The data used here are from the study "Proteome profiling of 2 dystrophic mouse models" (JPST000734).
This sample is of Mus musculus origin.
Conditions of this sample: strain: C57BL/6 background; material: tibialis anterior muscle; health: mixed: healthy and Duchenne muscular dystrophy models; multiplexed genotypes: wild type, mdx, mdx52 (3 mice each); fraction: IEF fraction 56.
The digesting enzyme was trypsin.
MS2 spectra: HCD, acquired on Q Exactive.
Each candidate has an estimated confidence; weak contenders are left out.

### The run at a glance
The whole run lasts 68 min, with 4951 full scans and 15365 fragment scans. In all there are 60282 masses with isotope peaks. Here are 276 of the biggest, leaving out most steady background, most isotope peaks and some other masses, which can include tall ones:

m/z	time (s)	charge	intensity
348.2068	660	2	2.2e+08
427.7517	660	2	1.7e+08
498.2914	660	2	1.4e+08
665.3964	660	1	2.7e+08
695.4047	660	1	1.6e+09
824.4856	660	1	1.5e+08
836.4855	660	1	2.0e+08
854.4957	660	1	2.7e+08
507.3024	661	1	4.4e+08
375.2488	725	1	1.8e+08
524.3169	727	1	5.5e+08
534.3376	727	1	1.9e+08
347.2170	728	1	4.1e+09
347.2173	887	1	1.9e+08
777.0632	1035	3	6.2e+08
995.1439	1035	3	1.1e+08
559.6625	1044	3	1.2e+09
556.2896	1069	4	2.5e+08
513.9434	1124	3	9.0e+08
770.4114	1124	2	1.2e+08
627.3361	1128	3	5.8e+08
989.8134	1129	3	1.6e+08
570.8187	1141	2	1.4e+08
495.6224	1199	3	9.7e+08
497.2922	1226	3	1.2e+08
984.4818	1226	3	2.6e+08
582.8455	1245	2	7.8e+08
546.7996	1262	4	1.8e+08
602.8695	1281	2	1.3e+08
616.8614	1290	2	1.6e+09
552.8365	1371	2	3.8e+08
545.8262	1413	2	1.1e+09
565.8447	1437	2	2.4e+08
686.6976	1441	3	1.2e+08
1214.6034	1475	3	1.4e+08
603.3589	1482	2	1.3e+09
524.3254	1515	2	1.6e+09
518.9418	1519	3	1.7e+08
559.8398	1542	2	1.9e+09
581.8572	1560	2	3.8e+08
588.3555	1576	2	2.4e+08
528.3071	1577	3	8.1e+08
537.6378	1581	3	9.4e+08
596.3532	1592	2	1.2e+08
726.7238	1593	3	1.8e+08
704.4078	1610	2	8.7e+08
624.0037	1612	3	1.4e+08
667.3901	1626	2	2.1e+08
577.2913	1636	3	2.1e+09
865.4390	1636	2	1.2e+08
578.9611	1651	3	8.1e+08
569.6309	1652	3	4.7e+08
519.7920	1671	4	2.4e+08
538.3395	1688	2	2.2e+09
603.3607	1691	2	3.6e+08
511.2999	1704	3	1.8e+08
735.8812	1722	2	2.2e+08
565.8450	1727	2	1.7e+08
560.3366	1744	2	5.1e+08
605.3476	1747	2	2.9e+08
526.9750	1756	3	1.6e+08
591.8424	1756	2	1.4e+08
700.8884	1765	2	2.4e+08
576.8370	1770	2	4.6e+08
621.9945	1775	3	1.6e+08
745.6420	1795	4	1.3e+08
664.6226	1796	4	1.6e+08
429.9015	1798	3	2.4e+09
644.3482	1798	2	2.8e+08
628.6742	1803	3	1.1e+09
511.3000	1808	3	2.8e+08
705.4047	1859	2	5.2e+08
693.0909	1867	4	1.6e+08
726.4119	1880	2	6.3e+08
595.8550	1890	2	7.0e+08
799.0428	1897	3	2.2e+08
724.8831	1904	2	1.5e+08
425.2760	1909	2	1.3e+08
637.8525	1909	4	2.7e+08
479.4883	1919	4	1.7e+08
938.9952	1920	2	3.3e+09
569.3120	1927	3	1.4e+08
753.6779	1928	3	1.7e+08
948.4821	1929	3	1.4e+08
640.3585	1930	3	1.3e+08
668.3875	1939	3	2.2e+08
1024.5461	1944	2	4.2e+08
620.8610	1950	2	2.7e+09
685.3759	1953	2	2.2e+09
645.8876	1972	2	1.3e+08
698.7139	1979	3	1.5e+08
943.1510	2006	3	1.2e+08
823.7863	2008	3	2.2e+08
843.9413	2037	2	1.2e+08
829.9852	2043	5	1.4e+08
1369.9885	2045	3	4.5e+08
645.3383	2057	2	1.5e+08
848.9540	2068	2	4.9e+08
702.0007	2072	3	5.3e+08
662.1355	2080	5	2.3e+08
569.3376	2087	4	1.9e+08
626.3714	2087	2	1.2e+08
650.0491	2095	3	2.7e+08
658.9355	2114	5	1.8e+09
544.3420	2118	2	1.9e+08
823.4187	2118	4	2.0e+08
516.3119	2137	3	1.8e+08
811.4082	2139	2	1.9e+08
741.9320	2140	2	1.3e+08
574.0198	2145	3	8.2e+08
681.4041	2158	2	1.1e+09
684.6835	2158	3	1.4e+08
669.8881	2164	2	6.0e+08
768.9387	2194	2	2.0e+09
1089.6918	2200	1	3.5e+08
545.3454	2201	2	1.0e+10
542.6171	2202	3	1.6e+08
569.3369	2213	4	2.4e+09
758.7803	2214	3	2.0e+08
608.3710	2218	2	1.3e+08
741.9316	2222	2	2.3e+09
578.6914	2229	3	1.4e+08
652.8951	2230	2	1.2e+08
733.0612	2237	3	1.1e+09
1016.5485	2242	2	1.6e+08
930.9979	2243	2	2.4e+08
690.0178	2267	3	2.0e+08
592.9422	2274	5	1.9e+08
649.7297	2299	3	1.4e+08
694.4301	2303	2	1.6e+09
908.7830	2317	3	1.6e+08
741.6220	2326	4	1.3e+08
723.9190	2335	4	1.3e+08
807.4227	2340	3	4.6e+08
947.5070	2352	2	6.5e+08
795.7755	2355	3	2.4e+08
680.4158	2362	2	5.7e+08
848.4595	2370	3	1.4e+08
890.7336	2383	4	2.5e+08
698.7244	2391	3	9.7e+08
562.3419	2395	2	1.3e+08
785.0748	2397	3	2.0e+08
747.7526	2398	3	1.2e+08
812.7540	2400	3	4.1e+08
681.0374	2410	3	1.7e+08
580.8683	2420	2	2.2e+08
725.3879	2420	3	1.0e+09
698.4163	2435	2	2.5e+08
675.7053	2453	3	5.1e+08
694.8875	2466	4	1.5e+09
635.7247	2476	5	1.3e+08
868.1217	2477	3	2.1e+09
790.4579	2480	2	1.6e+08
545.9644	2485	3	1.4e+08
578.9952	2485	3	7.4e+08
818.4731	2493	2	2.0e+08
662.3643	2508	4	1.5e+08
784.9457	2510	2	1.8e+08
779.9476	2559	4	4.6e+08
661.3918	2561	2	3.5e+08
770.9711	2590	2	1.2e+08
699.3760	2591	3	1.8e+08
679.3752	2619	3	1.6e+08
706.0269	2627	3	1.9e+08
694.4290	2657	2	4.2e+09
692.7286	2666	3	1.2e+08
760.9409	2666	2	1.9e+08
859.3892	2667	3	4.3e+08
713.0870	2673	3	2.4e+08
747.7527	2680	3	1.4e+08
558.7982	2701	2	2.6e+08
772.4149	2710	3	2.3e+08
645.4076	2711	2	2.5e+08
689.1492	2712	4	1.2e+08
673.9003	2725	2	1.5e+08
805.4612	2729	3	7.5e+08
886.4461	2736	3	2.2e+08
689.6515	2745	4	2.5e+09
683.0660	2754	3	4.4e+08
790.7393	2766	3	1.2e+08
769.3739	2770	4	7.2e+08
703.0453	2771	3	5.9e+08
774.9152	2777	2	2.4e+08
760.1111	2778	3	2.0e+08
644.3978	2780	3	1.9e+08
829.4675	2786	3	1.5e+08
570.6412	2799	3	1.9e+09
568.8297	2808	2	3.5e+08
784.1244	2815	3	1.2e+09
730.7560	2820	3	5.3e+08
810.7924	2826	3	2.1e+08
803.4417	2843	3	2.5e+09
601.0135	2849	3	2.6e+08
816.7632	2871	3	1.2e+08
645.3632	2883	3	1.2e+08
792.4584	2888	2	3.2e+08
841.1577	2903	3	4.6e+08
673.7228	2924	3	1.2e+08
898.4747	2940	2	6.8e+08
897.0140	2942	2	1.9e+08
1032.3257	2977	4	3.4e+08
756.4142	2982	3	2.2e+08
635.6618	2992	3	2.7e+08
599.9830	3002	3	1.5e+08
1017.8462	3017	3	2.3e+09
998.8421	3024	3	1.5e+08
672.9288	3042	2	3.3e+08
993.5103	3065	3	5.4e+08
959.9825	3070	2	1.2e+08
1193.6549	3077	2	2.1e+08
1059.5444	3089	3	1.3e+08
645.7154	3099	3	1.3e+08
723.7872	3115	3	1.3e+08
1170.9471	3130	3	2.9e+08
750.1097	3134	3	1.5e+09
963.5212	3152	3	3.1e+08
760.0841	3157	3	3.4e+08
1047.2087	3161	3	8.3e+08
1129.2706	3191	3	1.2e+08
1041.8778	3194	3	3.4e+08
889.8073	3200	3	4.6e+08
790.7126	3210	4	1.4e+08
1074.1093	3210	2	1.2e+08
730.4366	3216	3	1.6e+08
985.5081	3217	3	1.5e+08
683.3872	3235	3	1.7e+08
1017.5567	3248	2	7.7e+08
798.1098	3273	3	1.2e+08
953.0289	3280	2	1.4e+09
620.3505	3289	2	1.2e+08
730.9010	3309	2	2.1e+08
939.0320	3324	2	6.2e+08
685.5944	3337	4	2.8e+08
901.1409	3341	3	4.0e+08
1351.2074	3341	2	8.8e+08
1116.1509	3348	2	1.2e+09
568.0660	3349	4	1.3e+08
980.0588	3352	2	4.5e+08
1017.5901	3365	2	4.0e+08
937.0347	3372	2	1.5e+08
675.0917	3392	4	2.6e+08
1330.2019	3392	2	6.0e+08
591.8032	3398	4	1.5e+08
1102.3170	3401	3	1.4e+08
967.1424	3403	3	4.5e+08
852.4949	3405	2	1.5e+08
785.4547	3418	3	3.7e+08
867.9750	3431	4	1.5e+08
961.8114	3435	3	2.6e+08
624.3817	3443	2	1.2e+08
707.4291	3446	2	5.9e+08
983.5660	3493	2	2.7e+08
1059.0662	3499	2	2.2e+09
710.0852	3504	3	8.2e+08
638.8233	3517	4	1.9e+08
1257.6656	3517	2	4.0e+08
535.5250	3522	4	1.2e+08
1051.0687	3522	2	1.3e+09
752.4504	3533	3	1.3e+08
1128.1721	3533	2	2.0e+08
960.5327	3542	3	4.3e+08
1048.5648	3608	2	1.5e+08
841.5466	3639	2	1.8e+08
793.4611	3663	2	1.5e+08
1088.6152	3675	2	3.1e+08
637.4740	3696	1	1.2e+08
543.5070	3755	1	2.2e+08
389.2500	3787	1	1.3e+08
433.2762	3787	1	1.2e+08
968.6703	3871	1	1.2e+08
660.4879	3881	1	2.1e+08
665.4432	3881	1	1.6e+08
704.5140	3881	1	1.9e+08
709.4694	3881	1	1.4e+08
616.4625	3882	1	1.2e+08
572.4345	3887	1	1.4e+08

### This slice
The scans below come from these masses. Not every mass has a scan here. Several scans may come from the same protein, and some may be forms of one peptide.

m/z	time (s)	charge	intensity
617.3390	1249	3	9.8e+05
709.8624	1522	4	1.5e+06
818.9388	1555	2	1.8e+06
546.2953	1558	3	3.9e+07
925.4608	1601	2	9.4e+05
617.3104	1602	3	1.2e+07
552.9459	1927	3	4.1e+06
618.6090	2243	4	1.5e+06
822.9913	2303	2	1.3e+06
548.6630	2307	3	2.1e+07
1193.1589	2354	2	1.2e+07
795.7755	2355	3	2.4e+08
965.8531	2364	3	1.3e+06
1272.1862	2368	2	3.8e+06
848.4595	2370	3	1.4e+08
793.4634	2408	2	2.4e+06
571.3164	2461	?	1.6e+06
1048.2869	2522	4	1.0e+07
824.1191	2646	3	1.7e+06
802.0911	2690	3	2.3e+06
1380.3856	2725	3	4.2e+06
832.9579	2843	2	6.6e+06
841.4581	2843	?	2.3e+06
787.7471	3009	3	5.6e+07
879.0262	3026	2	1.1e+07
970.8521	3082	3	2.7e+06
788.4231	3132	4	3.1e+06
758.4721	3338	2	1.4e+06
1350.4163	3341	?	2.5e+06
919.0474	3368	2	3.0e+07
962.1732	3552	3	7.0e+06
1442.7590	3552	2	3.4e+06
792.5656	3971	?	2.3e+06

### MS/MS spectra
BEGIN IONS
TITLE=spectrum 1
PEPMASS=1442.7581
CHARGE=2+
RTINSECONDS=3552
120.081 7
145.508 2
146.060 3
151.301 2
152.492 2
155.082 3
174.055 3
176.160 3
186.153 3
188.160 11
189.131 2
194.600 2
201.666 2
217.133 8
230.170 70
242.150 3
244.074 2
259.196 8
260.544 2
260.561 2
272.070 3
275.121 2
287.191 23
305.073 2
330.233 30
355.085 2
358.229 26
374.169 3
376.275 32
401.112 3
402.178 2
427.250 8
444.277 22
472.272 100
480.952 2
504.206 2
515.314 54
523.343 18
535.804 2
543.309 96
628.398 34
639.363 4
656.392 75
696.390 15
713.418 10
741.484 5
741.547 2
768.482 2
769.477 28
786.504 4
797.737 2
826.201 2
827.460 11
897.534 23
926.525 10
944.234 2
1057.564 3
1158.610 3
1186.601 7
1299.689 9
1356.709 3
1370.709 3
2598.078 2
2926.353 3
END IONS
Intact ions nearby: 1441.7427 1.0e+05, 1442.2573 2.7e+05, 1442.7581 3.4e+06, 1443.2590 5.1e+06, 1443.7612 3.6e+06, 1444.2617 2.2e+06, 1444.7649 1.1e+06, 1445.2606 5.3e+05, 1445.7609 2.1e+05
Interpretation: (+229.16)-GANALLQC(+57.02)EIAGTGPFEVNW(+3.99)FK(+229.16) (0.90)
Protein: Titin (Ttn, A2ASS6)
Peak annotations: 376.275 = y1, 523.343 = y2, 713.418 = y3, 827.460 = y4, 926.525 = y5, 1356.709 = y9, 287.191 = b1, 358.229 = b2, 472.272 = b3, 543.309 = b4, 656.392 = b5, 769.477 = b6, 897.534 = b7, 1057.564 = b8, 1186.601 = b9, 1299.689 = b10, 696.390 = y3-NH3, 639.363 = b5-NH3, 259.196 = a1, 330.233 = a2, 444.277 = a3, 515.314 = a4, 628.398 = a5, 741.484 = a6, 1158.610 = a9, 155.082 = internal GP, 242.150 = internal LQ, 374.169 = internal PFE, 402.178 = internal LQC(+57.02), 120.081 = imm(F), 230.170 = whole tag

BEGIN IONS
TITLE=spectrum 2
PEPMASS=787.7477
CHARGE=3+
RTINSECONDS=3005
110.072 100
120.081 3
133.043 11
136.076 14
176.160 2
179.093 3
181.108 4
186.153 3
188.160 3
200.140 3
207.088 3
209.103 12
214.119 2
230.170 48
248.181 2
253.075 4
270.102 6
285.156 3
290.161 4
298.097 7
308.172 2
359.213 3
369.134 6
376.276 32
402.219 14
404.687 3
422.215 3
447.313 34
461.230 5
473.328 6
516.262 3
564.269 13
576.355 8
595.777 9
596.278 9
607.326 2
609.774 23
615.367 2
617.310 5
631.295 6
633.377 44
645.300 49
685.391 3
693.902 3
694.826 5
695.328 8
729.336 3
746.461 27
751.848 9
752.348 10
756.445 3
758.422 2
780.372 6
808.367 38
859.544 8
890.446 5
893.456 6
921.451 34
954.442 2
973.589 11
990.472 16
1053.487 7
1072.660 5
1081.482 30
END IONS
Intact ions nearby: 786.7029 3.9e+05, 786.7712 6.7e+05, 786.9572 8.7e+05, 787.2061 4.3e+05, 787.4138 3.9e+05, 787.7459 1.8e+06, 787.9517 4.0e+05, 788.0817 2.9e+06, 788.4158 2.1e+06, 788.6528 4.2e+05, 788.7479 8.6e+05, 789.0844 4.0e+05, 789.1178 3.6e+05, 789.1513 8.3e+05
Interpretation: (+229.16)-GDGGEYLC(+57.02)HAVNIIGEAK(+229.16) (0.99)
Protein: a variant or close relative of Titin (Ttn, A2ASS6)
Peak annotations: 376.276 = y1, 447.313 = y2, 576.355 = y3, 633.377 = y4, 746.461 = y5, 859.544 = y6, 973.589 = y7, 1072.660 = y8, 402.219 = b2, 516.262 = b4, 645.300 = b5, 808.367 = b6, 921.451 = b7, 1081.482 = b8, 609.774 = b9²⁺, 694.826 = b11²⁺, 751.848 = b12²⁺, 615.367 = y4-H2O, 617.310 = a5, 780.372 = a6, 893.456 = a7, 1053.487 = a8, 181.108 = internal HA-CO, 209.103 = internal HA, 214.119 = internal VN, 270.102 = internal C(+57.02)H-CO, 285.156 = internal AVN, 298.097 = internal C(+57.02)H, 308.172 = internal HAV, 369.134 = internal C(+57.02)HA, 422.215 = internal HAVN, 110.072 = imm(H), 133.043 = imm(C(cam)), 136.076 = imm(Y), 230.170 = whole tag, 695.328 = b11²⁺ 13C, 752.348 = b12²⁺ 13C

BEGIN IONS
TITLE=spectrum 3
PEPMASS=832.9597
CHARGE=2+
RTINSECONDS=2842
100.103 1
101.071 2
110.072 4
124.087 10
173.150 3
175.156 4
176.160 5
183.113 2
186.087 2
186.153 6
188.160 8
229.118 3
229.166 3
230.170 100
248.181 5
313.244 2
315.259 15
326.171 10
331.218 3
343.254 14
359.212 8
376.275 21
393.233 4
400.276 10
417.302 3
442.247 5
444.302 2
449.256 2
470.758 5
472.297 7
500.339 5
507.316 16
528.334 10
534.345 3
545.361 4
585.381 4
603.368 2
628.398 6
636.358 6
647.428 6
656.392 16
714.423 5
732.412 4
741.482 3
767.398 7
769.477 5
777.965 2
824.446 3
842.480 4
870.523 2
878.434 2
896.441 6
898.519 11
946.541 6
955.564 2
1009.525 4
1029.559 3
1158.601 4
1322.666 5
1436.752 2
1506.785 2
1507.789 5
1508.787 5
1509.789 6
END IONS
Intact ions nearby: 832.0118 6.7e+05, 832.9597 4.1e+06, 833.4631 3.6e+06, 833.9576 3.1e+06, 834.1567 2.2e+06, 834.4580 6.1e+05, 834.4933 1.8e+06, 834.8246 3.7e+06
Interpretation: (+229.16)-IGQQIEMEMK(+229.16) (0.99)
Protein: Titin (Ttn, A2ASS6)
Peak annotations: 376.275 = y1, 507.316 = y2, 636.358 = y3, 767.398 = y4, 896.441 = y5, 1009.525 = y6, 1322.666 = y9, 343.254 = b1, 400.276 = b2, 528.334 = b3, 656.392 = b4, 769.477 = b5, 898.519 = b6, 1029.559 = b7, 1158.601 = b8, 878.434 = y5-H2O, 315.259 = a1, 500.339 = a3, 628.398 = a4, 741.482 = a5, 870.523 = a6, 824.446 = parent-NH3²⁺, 101.071 = imm(Q), 230.170 = whole tag

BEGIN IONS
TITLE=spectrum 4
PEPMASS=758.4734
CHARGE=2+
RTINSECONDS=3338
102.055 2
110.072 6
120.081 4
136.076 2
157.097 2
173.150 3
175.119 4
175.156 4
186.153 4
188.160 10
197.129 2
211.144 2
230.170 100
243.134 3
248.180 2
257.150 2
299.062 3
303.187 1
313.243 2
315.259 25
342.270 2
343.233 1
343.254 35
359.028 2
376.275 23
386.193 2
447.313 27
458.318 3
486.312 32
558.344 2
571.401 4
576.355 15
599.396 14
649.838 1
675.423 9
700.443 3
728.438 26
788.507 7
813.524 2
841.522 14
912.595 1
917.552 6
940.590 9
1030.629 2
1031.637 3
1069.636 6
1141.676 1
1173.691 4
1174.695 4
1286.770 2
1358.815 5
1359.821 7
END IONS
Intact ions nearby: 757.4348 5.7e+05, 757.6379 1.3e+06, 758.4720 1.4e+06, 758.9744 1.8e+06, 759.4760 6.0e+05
Interpretation: (+229.16)-IE(+14.02)LELVEAK(+229.16) (0.90)
Protein: Titin (Ttn, A2ASS6)
Peak annotations: 376.275 = y1, 447.313 = y2, 576.355 = y3, 675.423 = y4, 788.507 = y5, 917.552 = y6, 1030.629 = y7, 1173.691 = y8, 343.254 = b1, 486.312 = b2, 599.396 = b3, 728.438 = b4, 841.522 = b5, 940.590 = b6, 1069.636 = b7, 558.344 = y3-H2O, 315.259 = a1, 458.318 = a2, 571.401 = a3, 700.443 = a4, 813.524 = a5, 912.595 = a6, 243.134 = internal LE, 257.150 = internal E(+14.02)L, 386.193 = internal E(+14.02)LE, 102.055 = imm(E), 230.170 = whole tag, 1174.695 = y8 13C

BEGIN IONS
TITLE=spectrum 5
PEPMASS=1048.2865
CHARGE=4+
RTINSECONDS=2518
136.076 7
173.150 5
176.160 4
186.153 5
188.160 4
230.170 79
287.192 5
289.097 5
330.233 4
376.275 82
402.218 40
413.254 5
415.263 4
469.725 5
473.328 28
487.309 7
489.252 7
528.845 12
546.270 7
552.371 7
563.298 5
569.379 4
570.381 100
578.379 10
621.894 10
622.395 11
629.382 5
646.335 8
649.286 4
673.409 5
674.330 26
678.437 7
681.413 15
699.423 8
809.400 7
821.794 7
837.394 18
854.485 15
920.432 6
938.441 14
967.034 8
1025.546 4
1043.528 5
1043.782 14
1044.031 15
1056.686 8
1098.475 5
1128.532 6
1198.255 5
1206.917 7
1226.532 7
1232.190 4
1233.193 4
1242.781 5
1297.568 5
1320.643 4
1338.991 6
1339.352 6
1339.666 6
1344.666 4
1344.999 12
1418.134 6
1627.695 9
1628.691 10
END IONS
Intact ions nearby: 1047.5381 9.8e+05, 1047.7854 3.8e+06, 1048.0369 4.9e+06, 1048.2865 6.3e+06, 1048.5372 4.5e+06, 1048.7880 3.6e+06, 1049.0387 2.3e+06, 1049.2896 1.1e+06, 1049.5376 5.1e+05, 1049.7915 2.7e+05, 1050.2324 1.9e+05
Interpretation: (+229.16)-GDSGQYTC(+57.02)QATNDVGK(+229.16)DMC(+57.02)SAQLSVK(+229.16)EPPK(+229.16) with an M+2 precursor (0.98)
Protein: Titin (Ttn, A2ASS6)
Peak annotations: 376.275 = y1, 473.328 = y2, 570.381 = y3, 699.423 = y4, 1056.686 = y5, 528.845 = y5²⁺, 578.379 = y6²⁺, 1242.781 = y7, 621.894 = y7²⁺, 678.437 = y8²⁺, 967.034 = y13²⁺, 854.485 = y17³⁺, 287.192 = b1, 402.218 = b2, 489.252 = b3, 546.270 = b4, 674.330 = b5, 837.394 = b6, 938.441 = b7, 1098.475 = b8, 1226.532 = b9, 1297.568 = b10, 1627.695 = b13, 1128.532 = b17²⁺, 1206.917 = b27³⁺, 552.371 = y3-H2O, 681.413 = y4-H2O, 569.379 = y6-H2O²⁺, 920.432 = b7-H2O, 646.335 = a5, 809.400 = a6, 1043.528 = parent-NH3⁴⁺, 289.097 = internal C(+57.02)Q, 487.309 = internal K(+229.16)E, 629.382 = internal DVGK(+229.16), 673.409 = internal SVK(+229.16)E, 136.076 = imm(Y), 230.170 = whole tag, 622.395 = y7²⁺ 13C, 1043.782 = parent-NH3⁴⁺ 13C, 1044.031 = parent-NH3⁴⁺ 13C2, 1628.691 = b13 13C

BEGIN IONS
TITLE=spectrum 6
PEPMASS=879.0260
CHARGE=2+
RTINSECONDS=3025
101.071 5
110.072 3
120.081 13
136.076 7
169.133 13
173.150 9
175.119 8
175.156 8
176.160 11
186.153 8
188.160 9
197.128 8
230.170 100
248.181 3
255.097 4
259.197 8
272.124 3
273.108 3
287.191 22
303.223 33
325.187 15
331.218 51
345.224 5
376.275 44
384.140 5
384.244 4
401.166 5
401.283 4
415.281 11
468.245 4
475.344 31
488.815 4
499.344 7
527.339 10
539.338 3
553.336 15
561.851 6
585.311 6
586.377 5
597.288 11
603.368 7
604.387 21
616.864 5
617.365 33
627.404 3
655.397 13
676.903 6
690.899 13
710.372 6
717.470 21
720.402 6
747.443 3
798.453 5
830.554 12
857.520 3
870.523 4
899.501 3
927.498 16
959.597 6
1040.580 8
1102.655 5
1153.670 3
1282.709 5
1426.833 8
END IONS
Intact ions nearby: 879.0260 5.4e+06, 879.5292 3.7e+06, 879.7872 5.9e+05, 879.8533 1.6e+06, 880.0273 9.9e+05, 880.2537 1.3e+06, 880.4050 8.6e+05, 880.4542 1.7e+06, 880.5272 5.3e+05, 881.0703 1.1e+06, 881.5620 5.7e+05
Interpretation: (+229.16)-TPVQE(+14.02)EIIEVK(+229.16) (0.90)
Protein: Titin (Ttn, A2ASS6)
Peak annotations: 376.275 = y1, 475.344 = y2, 604.387 = y3, 717.470 = y4, 830.554 = y5, 959.597 = y6, 1102.655 = y7, 1426.833 = y10, 331.218 = b1, 527.339 = b3, 655.397 = b4, 798.453 = b5, 927.498 = b6, 1040.580 = b7, 1153.670 = b8, 1282.709 = b9, 586.377 = y3-H2O, 303.223 = a1, 499.344 = a3, 627.404 = a4, 899.501 = a6, 169.133 = internal PV-CO, 197.128 = internal PV, 255.097 = internal E(+14.02)E-H2O, 272.124 = internal QE(+14.02), 273.108 = internal E(+14.02)E, 325.187 = internal PVQ, 401.166 = internal QE(+14.02)E, 468.245 = internal PVQE(+14.02), 597.288 = internal PVQE(+14.02)E, 710.372 = internal PVQE(+14.02)EI, 101.071 = imm(Q), 230.170 = whole tag

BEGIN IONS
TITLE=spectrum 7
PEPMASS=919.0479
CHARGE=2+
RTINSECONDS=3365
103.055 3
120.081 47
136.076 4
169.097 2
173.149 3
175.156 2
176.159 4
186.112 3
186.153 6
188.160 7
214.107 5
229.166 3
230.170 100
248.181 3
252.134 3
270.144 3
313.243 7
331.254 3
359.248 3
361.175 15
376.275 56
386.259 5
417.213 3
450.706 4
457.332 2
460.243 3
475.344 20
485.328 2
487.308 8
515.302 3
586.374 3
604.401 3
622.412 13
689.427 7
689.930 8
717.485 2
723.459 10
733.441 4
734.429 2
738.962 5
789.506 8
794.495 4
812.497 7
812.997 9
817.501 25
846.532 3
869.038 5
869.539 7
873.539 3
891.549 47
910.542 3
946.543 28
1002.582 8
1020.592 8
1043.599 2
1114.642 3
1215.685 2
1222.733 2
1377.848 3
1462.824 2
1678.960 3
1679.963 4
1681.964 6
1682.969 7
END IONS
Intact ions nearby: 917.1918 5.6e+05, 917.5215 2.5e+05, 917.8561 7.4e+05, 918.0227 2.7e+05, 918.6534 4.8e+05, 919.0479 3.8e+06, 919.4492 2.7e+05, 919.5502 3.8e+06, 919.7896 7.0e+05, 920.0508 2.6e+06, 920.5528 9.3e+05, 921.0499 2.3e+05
Interpretation: (+229.16)-LFVK(+100.02)EPATFVK(+229.16) (0.90)
Protein: Titin (Ttn, A2ASS6)
Peak annotations: 376.275 = y1, 475.344 = y2, 622.412 = y3, 723.459 = y4, 794.495 = y5, 891.549 = y6, 1020.592 = y7, 817.501 = b4, 946.543 = b5, 1043.599 = b6, 1114.642 = b7, 1215.685 = b8, 359.248 = y1-NH3, 457.332 = y2-H2O, 604.401 = y3-H2O, 873.539 = y6-H2O, 1002.582 = y7-H2O, 789.506 = a4, 910.542 = parent-NH3²⁺, 169.097 = internal PA, 252.134 = internal PAT-H2O, 270.144 = internal PAT, 417.213 = internal PATF, 120.081 = imm(F), 230.170 = whole tag

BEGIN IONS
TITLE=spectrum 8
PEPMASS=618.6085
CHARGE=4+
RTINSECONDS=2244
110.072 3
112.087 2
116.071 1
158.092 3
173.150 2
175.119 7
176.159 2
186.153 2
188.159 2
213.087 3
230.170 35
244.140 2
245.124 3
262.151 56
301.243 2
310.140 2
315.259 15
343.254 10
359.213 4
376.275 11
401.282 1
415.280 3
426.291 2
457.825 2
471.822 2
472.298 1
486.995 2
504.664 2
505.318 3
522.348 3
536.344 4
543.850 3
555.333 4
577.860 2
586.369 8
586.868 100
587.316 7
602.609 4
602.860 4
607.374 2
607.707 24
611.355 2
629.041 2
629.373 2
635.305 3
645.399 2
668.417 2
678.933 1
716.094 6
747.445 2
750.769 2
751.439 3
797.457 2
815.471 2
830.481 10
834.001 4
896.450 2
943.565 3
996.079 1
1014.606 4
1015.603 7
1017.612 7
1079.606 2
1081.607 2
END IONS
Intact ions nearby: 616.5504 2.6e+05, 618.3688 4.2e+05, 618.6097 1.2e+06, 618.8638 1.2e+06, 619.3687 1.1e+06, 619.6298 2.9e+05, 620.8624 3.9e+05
Interpretation: (+229.16)-EIK(+229.16)LEM(+15.99)K(+229.16)PPDIPDSR (0.99)
Protein: Titin (Ttn, A2ASS6)
Peak annotations: 175.119 = y1, 262.151 = y2, 587.316 = y5, 896.450 = y8, 359.213 = b1, 472.298 = b2, 415.280 = b3²⁺, 471.822 = b4²⁺, 536.344 = b5²⁺, 629.041 = b10³⁺, 158.092 = y1-NH3, 244.140 = y2-H2O, 245.124 = y2-NH3, 602.609 = parent-CH4SO⁴⁺, 310.140 = internal PPD, 635.305 = internal PPDIPD, 112.087 = imm(R-NH3), 230.170 = whole tag, 602.860 = parent-CH4SO⁴⁺ 13C, 629.373 = b10³⁺ 13C

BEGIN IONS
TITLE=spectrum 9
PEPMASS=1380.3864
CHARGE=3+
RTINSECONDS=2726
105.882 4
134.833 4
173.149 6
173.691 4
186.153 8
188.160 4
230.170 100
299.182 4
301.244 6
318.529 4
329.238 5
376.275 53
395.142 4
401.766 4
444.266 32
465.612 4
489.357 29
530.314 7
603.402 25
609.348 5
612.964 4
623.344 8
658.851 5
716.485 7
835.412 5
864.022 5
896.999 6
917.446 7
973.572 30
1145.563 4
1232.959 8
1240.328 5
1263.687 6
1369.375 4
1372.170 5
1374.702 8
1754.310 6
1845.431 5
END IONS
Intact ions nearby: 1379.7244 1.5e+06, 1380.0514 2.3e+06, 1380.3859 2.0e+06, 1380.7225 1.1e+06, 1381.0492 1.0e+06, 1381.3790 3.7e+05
Interpretation: (+229.16)-VDK(+229.16)GDSGQYTC(+57.02)YAVNEVGK(+229.16)DSC(+57.02)TAQLNIK(+229.16) with an M+2 precursor (0.85)
Protein: Titin (Ttn, A2ASS6)
Peak annotations: 376.275 = y1, 489.357 = y2, 603.402 = y3, 716.485 = y4, 1263.687 = y9, 896.999 = y12²⁺, 329.238 = b1, 444.266 = b2, 973.572 = b5, 623.344 = b8²⁺, 835.412 = b11²⁺, 301.244 = a1, 530.314 = internal DK(+229.16)G, 230.170 = whole tag

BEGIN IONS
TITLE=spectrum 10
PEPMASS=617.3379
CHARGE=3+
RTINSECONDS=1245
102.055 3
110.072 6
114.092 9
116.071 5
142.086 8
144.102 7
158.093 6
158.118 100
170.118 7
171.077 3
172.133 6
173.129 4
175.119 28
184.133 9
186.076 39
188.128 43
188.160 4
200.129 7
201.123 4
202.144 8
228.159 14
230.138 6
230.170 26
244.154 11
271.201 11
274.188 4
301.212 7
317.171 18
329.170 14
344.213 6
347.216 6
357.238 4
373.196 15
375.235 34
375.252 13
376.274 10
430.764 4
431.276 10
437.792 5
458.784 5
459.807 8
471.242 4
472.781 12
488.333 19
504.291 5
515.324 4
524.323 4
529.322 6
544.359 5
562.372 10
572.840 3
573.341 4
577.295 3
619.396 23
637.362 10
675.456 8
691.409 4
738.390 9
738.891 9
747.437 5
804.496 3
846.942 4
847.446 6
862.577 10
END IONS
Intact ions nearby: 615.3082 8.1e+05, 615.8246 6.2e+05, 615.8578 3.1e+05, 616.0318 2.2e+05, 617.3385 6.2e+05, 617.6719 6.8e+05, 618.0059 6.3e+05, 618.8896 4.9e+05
Interpretation: (+229.16)-NNK(+229.16)ELSESN(+0.98)TVR (0.98)
Protein: Titin (Ttn, A2ASS6)
Peak annotations: 175.119 = y1, 274.188 = y2, 375.235 = y3, 577.295 = y5, 344.213 = b1, 472.781 = b4²⁺, 529.322 = b5²⁺, 572.840 = b6²⁺, 637.362 = b7²⁺, 738.390 = b9²⁺, 158.093 = y1-NH3, 102.055 = imm(E), 230.170 = whole tag, 573.341 = b6²⁺ 13C, 738.891 = b9²⁺ 13C

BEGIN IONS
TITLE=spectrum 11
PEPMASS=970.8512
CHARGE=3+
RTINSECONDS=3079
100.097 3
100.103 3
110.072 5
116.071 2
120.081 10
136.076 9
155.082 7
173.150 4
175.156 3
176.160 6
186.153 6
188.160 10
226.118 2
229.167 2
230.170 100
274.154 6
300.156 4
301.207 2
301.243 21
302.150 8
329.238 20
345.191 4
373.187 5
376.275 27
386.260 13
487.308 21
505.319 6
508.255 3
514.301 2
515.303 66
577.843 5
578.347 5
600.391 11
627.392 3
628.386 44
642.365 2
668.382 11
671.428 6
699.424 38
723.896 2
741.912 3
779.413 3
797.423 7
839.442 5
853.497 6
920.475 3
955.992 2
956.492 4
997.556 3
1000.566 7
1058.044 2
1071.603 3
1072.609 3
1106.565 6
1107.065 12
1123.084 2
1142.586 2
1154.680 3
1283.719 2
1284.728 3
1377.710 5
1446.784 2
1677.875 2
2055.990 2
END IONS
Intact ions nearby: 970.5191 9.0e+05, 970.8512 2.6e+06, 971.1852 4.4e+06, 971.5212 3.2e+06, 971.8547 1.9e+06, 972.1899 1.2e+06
Interpretation: (+229.16)-VGEIAPGFAYSE(+14.02)YEK(+229.16)EYEK(+229.16) (0.85)
Protein: Titin (Ttn, A2ASS6)
Peak annotations: 376.275 = y1, 505.319 = y2, 668.382 = y3, 797.423 = y4, 1154.680 = y5, 577.843 = y5²⁺, 1283.719 = y6, 642.365 = y6²⁺, 1446.784 = y7, 723.896 = y7²⁺, 920.475 = y10²⁺, 955.992 = y11²⁺, 1058.044 = y13²⁺, 1106.565 = y14²⁺, 329.238 = b1, 386.260 = b2, 515.303 = b3, 628.386 = b4, 699.424 = b5, 853.497 = b7, 1000.566 = b8, 1071.603 = b9, 779.413 = y4-H2O, 301.243 = a1, 487.308 = a3, 600.391 = a4, 671.428 = a5, 155.082 = internal PG, 226.118 = internal APG, 300.156 = internal GEI, 302.150 = internal PGF, 373.187 = internal APGF, 120.081 = imm(F), 136.076 = imm(Y), 230.170 = whole tag, 578.347 = y5²⁺ 13C, 956.492 = y11²⁺ 13C, 1072.609 = b9 13C, 1107.065 = y14²⁺ 13C, 1284.728 = y6 13C

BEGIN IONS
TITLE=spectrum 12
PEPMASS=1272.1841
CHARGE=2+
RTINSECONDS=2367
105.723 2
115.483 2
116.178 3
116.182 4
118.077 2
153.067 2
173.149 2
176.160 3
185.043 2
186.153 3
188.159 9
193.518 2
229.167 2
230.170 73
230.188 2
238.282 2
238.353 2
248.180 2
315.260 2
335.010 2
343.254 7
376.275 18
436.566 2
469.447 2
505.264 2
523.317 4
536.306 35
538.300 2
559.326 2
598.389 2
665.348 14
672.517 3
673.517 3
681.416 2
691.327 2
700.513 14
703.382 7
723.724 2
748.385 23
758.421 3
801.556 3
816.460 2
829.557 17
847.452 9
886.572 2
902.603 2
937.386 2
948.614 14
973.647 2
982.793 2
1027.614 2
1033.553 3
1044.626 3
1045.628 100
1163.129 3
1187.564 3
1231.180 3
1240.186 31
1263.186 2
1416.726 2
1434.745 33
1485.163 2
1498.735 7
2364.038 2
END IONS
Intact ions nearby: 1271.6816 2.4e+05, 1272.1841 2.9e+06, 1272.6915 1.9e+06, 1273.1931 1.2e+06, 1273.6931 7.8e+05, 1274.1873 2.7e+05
Interpretation: (+229.16)-LK(+229.16)ETN(+0.98)GLSGSSVVM(+15.99)EC(+57.02)K(+229.16) (0.90)
Protein: Titin (Ttn, A2ASS6)
Peak annotations: 376.275 = y1, 536.306 = y2, 665.348 = y3, 1498.735 = y12, 343.254 = b1, 700.513 = b2, 829.557 = b3, 1045.628 = b5, 748.385 = y4-CH4SO, 847.452 = y5-CH4SO, 1033.553 = y7-CH4SO, 1434.745 = y12-CH4SO, 1027.614 = b5-H2O, 758.421 = b11-H2O²⁺, 315.260 = a1, 672.517 = a2, 801.556 = a3, 1240.186 = parent-CH4SO²⁺, 1263.186 = parent-H2O²⁺, 703.382 = internal K(+229.16)ETN(+0.98), 230.170 = whole tag

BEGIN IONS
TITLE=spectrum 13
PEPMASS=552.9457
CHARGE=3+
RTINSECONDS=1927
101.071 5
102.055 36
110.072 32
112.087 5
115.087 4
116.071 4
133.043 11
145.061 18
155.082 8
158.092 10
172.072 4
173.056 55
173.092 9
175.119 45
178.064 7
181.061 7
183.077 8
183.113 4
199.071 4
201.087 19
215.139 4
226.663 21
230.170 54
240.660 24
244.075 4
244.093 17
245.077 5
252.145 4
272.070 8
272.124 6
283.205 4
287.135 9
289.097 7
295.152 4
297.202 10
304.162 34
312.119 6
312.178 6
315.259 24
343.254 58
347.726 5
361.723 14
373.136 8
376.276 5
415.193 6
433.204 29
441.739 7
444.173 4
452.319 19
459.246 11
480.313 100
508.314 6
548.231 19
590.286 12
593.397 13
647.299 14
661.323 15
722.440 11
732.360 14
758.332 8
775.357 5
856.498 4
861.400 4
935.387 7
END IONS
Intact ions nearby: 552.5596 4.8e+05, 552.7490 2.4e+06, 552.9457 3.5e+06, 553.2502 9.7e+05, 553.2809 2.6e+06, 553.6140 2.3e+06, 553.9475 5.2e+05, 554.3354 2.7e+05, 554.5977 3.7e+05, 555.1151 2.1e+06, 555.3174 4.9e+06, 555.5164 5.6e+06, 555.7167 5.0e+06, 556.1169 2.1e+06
Interpretation: no confident match

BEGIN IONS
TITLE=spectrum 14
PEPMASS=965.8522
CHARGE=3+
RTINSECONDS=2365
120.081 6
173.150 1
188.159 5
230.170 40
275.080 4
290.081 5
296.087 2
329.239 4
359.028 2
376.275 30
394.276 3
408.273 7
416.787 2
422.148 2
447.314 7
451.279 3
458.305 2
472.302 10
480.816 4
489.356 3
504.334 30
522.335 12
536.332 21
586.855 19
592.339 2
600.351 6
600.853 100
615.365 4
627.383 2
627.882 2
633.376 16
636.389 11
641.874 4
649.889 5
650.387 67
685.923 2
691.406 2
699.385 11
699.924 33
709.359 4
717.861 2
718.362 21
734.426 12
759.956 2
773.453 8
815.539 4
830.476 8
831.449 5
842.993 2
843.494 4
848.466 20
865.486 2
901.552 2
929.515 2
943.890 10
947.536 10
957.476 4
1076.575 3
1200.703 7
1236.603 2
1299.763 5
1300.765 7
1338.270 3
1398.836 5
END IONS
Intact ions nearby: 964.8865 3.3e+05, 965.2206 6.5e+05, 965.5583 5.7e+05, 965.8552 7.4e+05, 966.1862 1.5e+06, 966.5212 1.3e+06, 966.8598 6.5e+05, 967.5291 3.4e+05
Interpretation: (+229.16)-VK(+229.16)EQQEVVFNC(+57.02)EVNTEGAK(+229.16) (0.99)
Protein: Titin (Ttn, A2ASS6)
Peak annotations: 376.275 = y1, 447.314 = y2, 504.334 = y3, 633.376 = y4, 734.426 = y5, 848.466 = y6, 947.536 = y7, 1076.575 = y8, 1236.603 = y9, 329.239 = b1, 815.539 = b3, 408.273 = b3²⁺, 472.302 = b4²⁺, 536.332 = b5²⁺, 1200.703 = b6, 600.853 = b6²⁺, 1299.763 = b7, 650.387 = b7²⁺, 1398.836 = b8, 699.924 = b8²⁺, 773.453 = b9²⁺, 830.476 = b10²⁺, 615.365 = y4-H2O, 592.339 = b6-NH3²⁺, 641.874 = b7-NH3²⁺, 691.406 = b8-NH3²⁺, 275.080 = internal NC(+57.02), 290.081 = internal C(+57.02)E, 422.148 = internal FNC(+57.02), 120.081 = imm(F), 230.170 = whole tag, 1300.765 = b7 13C

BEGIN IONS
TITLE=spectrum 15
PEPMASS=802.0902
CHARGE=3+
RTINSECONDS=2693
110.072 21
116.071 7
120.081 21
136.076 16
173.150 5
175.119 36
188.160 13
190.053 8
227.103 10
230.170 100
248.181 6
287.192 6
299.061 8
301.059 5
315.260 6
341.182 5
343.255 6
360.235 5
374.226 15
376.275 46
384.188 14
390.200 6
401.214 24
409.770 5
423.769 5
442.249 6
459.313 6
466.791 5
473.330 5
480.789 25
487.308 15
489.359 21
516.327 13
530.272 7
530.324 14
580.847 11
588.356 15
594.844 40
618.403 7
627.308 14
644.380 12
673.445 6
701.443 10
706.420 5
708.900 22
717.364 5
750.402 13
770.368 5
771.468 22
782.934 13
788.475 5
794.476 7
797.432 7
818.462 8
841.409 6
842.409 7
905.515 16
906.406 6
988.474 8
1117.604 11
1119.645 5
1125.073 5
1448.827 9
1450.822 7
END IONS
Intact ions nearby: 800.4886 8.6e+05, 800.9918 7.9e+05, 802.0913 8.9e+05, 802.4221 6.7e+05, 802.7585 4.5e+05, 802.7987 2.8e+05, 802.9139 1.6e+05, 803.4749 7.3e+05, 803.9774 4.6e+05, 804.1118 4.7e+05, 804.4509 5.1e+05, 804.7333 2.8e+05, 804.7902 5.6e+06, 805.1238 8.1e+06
Interpretation: (+229.16)-C(+57.02)K(+229.16)VNVEVEFAE(+14.02)PEPER (0.90)
Protein: Titin (Ttn, A2ASS6)
Peak annotations: 175.119 = y1, 401.214 = y3, 627.308 = y5, 770.368 = y6, 841.409 = y7, 988.474 = y8, 390.200 = b1, 423.769 = b3²⁺, 480.789 = b4²⁺, 530.324 = b5²⁺, 594.844 = b6²⁺, 644.380 = b7²⁺, 708.900 = b8²⁺, 384.188 = y3-NH3, 120.081 = imm(F), 230.170 = whole tag

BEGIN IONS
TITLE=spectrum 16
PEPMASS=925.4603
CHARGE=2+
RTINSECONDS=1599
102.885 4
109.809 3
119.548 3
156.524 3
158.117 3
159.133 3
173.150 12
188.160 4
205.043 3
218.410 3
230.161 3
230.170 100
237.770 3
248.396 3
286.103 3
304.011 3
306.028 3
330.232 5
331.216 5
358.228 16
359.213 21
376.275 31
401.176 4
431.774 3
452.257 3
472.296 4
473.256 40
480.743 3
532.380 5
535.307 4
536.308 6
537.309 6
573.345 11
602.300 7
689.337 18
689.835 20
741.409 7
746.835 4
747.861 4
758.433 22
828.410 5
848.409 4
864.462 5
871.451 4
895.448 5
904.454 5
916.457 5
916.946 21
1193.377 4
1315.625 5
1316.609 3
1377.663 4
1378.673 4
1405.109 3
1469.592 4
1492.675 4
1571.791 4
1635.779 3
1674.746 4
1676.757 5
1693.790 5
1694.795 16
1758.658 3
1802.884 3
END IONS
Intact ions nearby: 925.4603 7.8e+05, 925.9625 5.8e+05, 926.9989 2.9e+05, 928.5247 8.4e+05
Interpretation: (+229.16)-QDEYTRYEC(+57.02)K(+229.16) (0.98)
Protein: Titin (Ttn, A2ASS6)
Peak annotations: 376.275 = y1, 536.308 = y2, 828.410 = y4, 1377.663 = y8, 689.337 = y8²⁺, 1492.675 = y9, 358.228 = b1, 473.256 = b2, 602.300 = b3, 848.409 = b5-H2O, 330.232 = a1, 916.457 = parent-H2O²⁺, 916.946 = parent-NH3²⁺, 230.170 = whole tag, 689.835 = y8²⁺ 13C, 1378.673 = y8 13C

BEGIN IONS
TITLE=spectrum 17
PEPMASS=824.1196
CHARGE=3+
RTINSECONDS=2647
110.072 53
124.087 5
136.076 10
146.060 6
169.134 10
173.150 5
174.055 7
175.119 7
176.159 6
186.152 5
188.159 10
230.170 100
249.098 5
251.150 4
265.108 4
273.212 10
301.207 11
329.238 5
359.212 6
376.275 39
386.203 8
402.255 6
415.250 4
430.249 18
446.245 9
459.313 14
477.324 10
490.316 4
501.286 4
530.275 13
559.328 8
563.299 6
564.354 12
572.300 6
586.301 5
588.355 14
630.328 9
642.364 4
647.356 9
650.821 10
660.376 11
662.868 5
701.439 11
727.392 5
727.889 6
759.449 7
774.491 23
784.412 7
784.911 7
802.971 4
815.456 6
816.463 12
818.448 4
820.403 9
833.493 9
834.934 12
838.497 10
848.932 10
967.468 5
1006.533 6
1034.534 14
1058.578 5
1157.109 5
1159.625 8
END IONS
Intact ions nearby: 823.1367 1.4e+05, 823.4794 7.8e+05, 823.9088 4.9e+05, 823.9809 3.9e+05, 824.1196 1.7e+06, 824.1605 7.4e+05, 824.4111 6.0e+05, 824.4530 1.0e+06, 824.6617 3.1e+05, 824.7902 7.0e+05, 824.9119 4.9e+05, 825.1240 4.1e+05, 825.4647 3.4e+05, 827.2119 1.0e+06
Interpretation: (+229.16)-AEAEW(+3.99)FK(+229.16)ENEPLSTK(+229.16) (0.90)
Protein: Titin (Ttn, A2ASS6)
Peak annotations: 376.275 = y1, 477.324 = y2, 564.354 = y3, 774.491 = y5, 301.207 = b1, 430.249 = b2, 501.286 = b3, 630.328 = b4, 820.403 = b5, 967.468 = b6, 662.868 = b7²⁺, 727.392 = b8²⁺, 784.412 = b9²⁺, 848.932 = b10²⁺, 459.313 = y2-H2O, 273.212 = a1, 402.255 = a2, 818.448 = parent-NH3³⁺, 230.170 = whole tag, 727.889 = b8²⁺ 13C, 784.911 = b9²⁺ 13C

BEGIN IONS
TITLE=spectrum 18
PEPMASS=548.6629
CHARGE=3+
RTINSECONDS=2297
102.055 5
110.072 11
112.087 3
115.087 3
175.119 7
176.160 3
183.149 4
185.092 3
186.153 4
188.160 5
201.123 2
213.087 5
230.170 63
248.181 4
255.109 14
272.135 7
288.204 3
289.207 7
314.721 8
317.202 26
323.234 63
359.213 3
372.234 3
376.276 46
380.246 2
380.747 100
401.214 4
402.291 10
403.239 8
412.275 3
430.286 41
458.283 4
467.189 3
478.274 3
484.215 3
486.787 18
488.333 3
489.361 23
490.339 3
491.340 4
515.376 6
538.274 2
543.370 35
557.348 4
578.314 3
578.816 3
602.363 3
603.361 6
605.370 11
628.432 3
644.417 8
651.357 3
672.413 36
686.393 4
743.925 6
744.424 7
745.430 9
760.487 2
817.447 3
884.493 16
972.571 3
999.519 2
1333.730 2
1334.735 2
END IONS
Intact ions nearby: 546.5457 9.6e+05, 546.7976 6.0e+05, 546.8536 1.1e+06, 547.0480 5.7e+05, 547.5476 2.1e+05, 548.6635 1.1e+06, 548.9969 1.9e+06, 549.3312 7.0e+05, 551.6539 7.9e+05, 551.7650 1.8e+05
Interpretation: (+229.16)-SLLEPDDRIK(+229.16) (0.99)
Protein: a variant or close relative of Titin (Ttn, A2ASS6)
Peak annotations: 376.276 = y1, 489.361 = y2, 323.234 = y3²⁺, 760.487 = y4, 380.747 = y4²⁺, 972.571 = y6, 486.787 = y6²⁺, 317.202 = b1, 430.286 = b2, 543.370 = b3, 672.413 = b4, 884.493 = b6, 999.519 = b7, 578.314 = b8²⁺, 628.432 = y3-NH3, 314.721 = y3-NH3²⁺, 372.234 = y4-NH3²⁺, 478.274 = y6-NH3²⁺, 412.275 = b2-H2O, 289.207 = a1, 402.291 = a2, 515.376 = a3, 644.417 = a4, 185.092 = internal PD-CO, 213.087 = internal PD, 272.135 = internal DR, 484.215 = internal PDDR, 102.055 = imm(E), 112.087 = imm(R-NH3), 230.170 = whole tag, 578.816 = b8²⁺ 13C

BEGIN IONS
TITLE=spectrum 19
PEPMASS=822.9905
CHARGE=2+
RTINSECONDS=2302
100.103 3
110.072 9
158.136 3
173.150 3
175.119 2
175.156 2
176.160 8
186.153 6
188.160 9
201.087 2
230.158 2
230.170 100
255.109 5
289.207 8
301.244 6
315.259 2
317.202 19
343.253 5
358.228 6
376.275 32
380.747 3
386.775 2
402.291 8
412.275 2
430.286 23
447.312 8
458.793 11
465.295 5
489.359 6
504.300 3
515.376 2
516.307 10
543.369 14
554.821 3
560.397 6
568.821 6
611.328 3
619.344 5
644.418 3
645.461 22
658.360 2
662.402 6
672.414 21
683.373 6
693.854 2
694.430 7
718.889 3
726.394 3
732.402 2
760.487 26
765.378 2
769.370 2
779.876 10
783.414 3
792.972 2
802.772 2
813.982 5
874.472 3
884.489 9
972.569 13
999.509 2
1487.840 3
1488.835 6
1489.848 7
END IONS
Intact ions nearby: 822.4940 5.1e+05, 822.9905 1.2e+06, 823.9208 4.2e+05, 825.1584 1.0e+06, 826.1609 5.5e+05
Interpretation: (+229.16)-SLLEPDDRIK(+229.16) with an M+1 precursor (0.99)
Protein: a variant or close relative of Titin (Ttn, A2ASS6)
Peak annotations: 376.275 = y1, 489.359 = y2, 645.461 = y3, 760.487 = y4, 972.569 = y6, 317.202 = b1, 430.286 = b2, 543.369 = b3, 672.414 = b4, 884.489 = b6, 999.509 = b7, 412.275 = b2-H2O, 289.207 = a1, 402.291 = a2, 515.376 = a3, 644.418 = a4, 813.982 = parent-NH3²⁺, 230.170 = whole tag

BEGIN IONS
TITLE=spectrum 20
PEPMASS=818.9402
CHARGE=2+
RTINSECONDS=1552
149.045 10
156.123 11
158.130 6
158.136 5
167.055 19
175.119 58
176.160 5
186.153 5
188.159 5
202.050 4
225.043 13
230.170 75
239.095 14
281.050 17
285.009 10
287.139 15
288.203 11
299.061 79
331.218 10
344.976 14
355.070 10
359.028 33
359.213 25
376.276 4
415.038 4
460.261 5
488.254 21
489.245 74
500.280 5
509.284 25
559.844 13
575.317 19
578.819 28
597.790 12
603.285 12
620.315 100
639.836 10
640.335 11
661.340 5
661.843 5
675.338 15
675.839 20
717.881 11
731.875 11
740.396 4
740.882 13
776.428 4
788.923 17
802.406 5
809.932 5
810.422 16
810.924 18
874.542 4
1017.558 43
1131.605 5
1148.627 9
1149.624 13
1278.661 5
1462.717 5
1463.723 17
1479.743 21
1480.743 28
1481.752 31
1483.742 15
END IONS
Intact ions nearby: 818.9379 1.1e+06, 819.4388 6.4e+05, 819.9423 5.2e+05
Interpretation: (+229.16)-EEGK(+229.16)DNW(+31.99)IR (0.90)
Protein: Titin (Ttn, A2ASS6)
Peak annotations: 175.119 = y1, 288.203 = y2, 620.315 = y4, 1149.624 = y7, 575.317 = y7²⁺, 1278.661 = y8, 639.836 = y8²⁺, 359.213 = b1, 488.254 = b2, 1017.558 = b5, 509.284 = b5²⁺, 1131.605 = b6, 675.338 = b7²⁺, 731.875 = b8²⁺, 489.245 = y3-NH3, 603.285 = y4-NH3, 500.280 = b5-H2O²⁺, 331.218 = a1, 460.261 = a2, 809.932 = parent-H2O²⁺, 810.422 = parent-NH3²⁺, 230.170 = whole tag, 640.335 = y8²⁺ 13C, 675.839 = b7²⁺ 13C, 810.924 = parent-NH3²⁺ 13C

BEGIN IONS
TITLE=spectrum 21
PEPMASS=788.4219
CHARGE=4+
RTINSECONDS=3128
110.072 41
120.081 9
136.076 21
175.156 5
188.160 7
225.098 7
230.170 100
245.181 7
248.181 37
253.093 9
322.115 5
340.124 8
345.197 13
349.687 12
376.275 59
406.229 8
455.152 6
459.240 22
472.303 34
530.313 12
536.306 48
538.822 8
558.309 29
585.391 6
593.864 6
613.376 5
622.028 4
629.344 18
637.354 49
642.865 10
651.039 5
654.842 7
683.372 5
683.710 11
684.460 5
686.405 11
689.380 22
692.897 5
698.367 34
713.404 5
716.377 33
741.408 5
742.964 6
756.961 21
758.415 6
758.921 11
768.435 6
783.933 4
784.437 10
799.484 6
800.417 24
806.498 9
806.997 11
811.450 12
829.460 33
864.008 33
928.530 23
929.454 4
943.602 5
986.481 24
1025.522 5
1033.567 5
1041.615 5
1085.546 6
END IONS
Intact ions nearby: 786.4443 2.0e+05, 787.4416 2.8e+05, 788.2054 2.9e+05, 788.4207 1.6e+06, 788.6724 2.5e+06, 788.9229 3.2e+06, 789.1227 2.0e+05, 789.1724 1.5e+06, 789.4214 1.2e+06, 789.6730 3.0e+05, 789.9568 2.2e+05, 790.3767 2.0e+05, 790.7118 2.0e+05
Interpretation: (+229.16)-N(+0.98)NVASLVINK(+229.16)VDHSDVGEYTC(+57.02)K(+229.16) (0.95)
Protein: Titin (Ttn, A2ASS6)
Peak annotations: 376.275 = y1, 536.306 = y2, 637.354 = y3, 800.417 = y4, 929.454 = y5, 986.481 = y6, 1085.546 = y7, 345.197 = b1, 459.240 = b2, 558.309 = b3, 629.344 = b4, 716.377 = b5, 829.460 = b6, 928.530 = b7, 1041.615 = b8, 756.961 = b10²⁺, 806.498 = b11²⁺, 864.008 = b12²⁺, 622.028 = b13³⁺, 651.039 = b14³⁺, 1033.567 = b15²⁺, 689.380 = b15³⁺, 741.408 = b17³⁺, 698.367 = b5-H2O, 811.450 = b6-H2O, 530.313 = a3, 225.098 = internal HS, 253.093 = internal DH, 322.115 = internal DHS-H2O, 340.124 = internal DHS, 455.152 = internal DHSD, 585.391 = internal INK(+229.16), 684.460 = internal VINK(+229.16), 686.405 = internal NK(+229.16)VD, 110.072 = imm(H), 136.076 = imm(Y), 230.170 = whole tag, 806.997 = b11²⁺ 13C

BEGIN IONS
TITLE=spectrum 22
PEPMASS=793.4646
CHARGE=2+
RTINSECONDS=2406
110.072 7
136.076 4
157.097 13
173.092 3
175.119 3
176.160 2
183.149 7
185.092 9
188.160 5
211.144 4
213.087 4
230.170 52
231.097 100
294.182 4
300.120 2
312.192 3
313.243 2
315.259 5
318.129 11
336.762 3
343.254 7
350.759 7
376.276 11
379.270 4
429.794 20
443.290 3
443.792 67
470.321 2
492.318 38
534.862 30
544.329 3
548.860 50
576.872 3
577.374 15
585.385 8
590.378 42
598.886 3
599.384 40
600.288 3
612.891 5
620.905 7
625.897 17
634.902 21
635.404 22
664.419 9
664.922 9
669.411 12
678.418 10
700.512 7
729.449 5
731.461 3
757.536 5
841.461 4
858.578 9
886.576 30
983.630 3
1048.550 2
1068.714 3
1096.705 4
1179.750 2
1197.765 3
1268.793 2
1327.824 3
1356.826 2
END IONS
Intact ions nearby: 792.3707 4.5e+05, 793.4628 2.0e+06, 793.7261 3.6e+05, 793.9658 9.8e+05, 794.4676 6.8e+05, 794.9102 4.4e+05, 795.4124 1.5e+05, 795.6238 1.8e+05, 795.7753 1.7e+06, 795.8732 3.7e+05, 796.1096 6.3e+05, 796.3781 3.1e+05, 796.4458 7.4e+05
Interpretation: (+229.16)-LK(+229.16)GEPLTASPD (0.99)
Protein: Titin (Ttn, A2ASS6)
Peak annotations: 231.097 = y2, 318.129 = y3, 343.254 = b1, 700.512 = b2, 757.536 = b3, 886.576 = b4, 983.630 = b5, 492.318 = b5²⁺, 1096.705 = b6, 548.860 = b6²⁺, 1197.765 = b7, 599.384 = b7²⁺, 1268.793 = b8, 634.902 = b8²⁺, 678.418 = b9²⁺, 213.087 = y2-H2O, 300.120 = y3-H2O, 1179.750 = b7-H2O, 590.378 = b7-H2O²⁺, 625.897 = b8-H2O²⁺, 669.411 = b9-H2O²⁺, 315.259 = a1, 858.578 = a4, 1068.714 = a6, 157.097 = internal SP-CO, 173.092 = internal TA, 183.149 = internal PL-CO, 185.092 = internal SP, 211.144 = internal PL, 294.182 = internal PLT-H2O, 312.192 = internal PLT, 544.329 = internal K(+229.16)GE, 230.170 = whole tag, 635.404 = b8²⁺ 13C

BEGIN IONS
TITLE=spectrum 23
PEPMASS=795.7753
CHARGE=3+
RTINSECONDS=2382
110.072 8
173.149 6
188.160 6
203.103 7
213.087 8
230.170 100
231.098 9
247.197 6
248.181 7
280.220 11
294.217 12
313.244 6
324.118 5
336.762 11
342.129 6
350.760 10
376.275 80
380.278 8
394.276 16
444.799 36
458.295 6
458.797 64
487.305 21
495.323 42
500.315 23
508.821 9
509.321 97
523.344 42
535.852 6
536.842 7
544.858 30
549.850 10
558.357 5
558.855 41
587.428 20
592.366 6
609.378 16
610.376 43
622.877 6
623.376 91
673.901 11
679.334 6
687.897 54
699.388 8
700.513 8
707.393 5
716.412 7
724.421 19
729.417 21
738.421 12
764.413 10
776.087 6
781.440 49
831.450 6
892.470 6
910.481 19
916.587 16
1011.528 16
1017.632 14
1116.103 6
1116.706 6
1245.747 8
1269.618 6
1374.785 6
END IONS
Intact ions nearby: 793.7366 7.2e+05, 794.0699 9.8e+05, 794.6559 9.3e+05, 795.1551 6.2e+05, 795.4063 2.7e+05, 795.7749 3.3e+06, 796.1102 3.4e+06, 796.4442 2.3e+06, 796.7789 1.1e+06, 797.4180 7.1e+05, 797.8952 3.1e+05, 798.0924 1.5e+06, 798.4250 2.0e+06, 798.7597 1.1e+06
Interpretation: (+229.16)-K(+229.16)LSETVEETEGNSFK(+229.16) (0.99)
Protein: Titin (Ttn, A2ASS6)
Peak annotations: 376.275 = y1, 523.344 = y2, 610.376 = y3, 724.421 = y4, 781.440 = y5, 910.481 = y6, 1011.528 = y7, 1269.618 = y9, 587.428 = b1, 294.217 = b1²⁺, 700.513 = b2, 350.760 = b2²⁺, 394.276 = b3²⁺, 916.587 = b4, 458.797 = b4²⁺, 1017.632 = b5, 509.321 = b5²⁺, 1116.706 = b6, 558.855 = b6²⁺, 1245.747 = b7, 623.376 = b7²⁺, 1374.785 = b8, 687.897 = b8²⁺, 738.421 = b9²⁺, 831.450 = b11²⁺, 592.366 = y3-H2O, 707.393 = y4-NH3, 764.413 = y5-NH3, 892.470 = y6-H2O, 500.315 = b5-H2O²⁺, 549.850 = b6-H2O²⁺, 729.417 = b9-H2O²⁺, 203.103 = internal ET-CO, 213.087 = internal ET-H2O, 231.098 = internal ET, 230.170 = whole tag

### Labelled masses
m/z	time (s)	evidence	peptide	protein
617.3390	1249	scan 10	(+229.16)-NNK(+229.16)ELSESN(+0.98)TVR	Ttn
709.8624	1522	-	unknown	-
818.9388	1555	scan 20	(+229.16)-EEGK(+229.16)DNW(+31.99)IR	Ttn
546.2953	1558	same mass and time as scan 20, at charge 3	(+229.16)-EEGK(+229.16)DNW(+31.99)IR	Ttn
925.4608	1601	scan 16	(+229.16)-QDEYTRYEC(+57.02)K(+229.16)	Ttn
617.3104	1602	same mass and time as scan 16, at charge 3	(+229.16)-QDEYTRYEC(+57.02)K(+229.16)	Ttn
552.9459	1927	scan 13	unknown	-
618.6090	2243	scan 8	(+229.16)-EIK(+229.16)LEM(+15.99)K(+229.16)PPDIPDSR	Ttn
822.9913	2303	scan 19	(+229.16)-SLLEPDDRIK(+229.16) with an M+1 precursor	a variant or close relative of Ttn
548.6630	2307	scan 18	(+229.16)-SLLEPDDRIK(+229.16)	a variant or close relative of Ttn
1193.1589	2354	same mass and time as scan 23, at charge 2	(+229.16)-K(+229.16)LSETVEETEGNSFK(+229.16)	Ttn
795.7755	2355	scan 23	(+229.16)-K(+229.16)LSETVEETEGNSFK(+229.16)	Ttn
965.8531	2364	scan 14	(+229.16)-VK(+229.16)EQQEVVFNC(+57.02)EVNTEGAK(+229.16)	Ttn
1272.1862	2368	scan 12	(+229.16)-LK(+229.16)ETN(+0.98)GLSGSSVVM(+15.99)EC(+57.02)K(+229.16)	Ttn
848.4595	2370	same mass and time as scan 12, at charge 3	(+229.16)-LK(+229.16)ETN(+0.98)GLSGSSVVM(+15.99)EC(+57.02)K(+229.16)	Ttn
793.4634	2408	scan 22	(+229.16)-LK(+229.16)GEPLTASPD	Ttn
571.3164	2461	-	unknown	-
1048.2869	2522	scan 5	(+229.16)-GDSGQYTC(+57.02)QATNDVGK(+229.16)DMC(+57.02)SAQLSVK(+229.16)EPPK(+229.16) with an M+2 precursor	Ttn
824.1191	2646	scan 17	(+229.16)-AEAEW(+3.99)FK(+229.16)ENEPLSTK(+229.16)	Ttn
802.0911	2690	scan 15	(+229.16)-C(+57.02)K(+229.16)VNVEVEFAE(+14.02)PEPER	Ttn
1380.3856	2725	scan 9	(+229.16)-VDK(+229.16)GDSGQYTC(+57.02)YAVNEVGK(+229.16)DSC(+57.02)TAQLNIK(+229.16) with an M+2 precursor	Ttn
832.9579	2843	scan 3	(+229.16)-IGQQIEMEMK(+229.16)	Ttn
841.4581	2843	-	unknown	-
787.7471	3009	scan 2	(+229.16)-GDGGEYLC(+57.02)HAVNIIGEAK(+229.16)	a variant or close relative of Ttn
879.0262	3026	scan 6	(+229.16)-TPVQE(+14.02)EIIEVK(+229.16)	Ttn
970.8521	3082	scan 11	(+229.16)-VGEIAPGFAYSE(+14.02)YEK(+229.16)EYEK(+229.16)	Ttn
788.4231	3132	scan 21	(+229.16)-N(+0.98)NVASLVINK(+229.16)VDHSDVGEYTC(+57.02)K(+229.16)	Ttn
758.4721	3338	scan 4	(+229.16)-IE(+14.02)LELVEAK(+229.16)	Ttn
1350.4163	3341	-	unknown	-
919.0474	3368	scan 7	(+229.16)-LFVK(+100.02)EPATFVK(+229.16)	Ttn
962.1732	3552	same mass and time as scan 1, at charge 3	(+229.16)-GANALLQC(+57.02)EIAGTGPFEVNW(+3.99)FK(+229.16)	Ttn
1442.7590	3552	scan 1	(+229.16)-GANALLQC(+57.02)EIAGTGPFEVNW(+3.99)FK(+229.16)	Ttn
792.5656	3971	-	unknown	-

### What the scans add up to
- Scans 1, 2, 3, 4, 5, 6, 7, 8, 9, 10, 11, 12, 14, 15, 16, 17, 18, 19, 20, 21, 22 and 23: 21 peptides of Titin (Ttn, A2ASS6) or of its close relatives.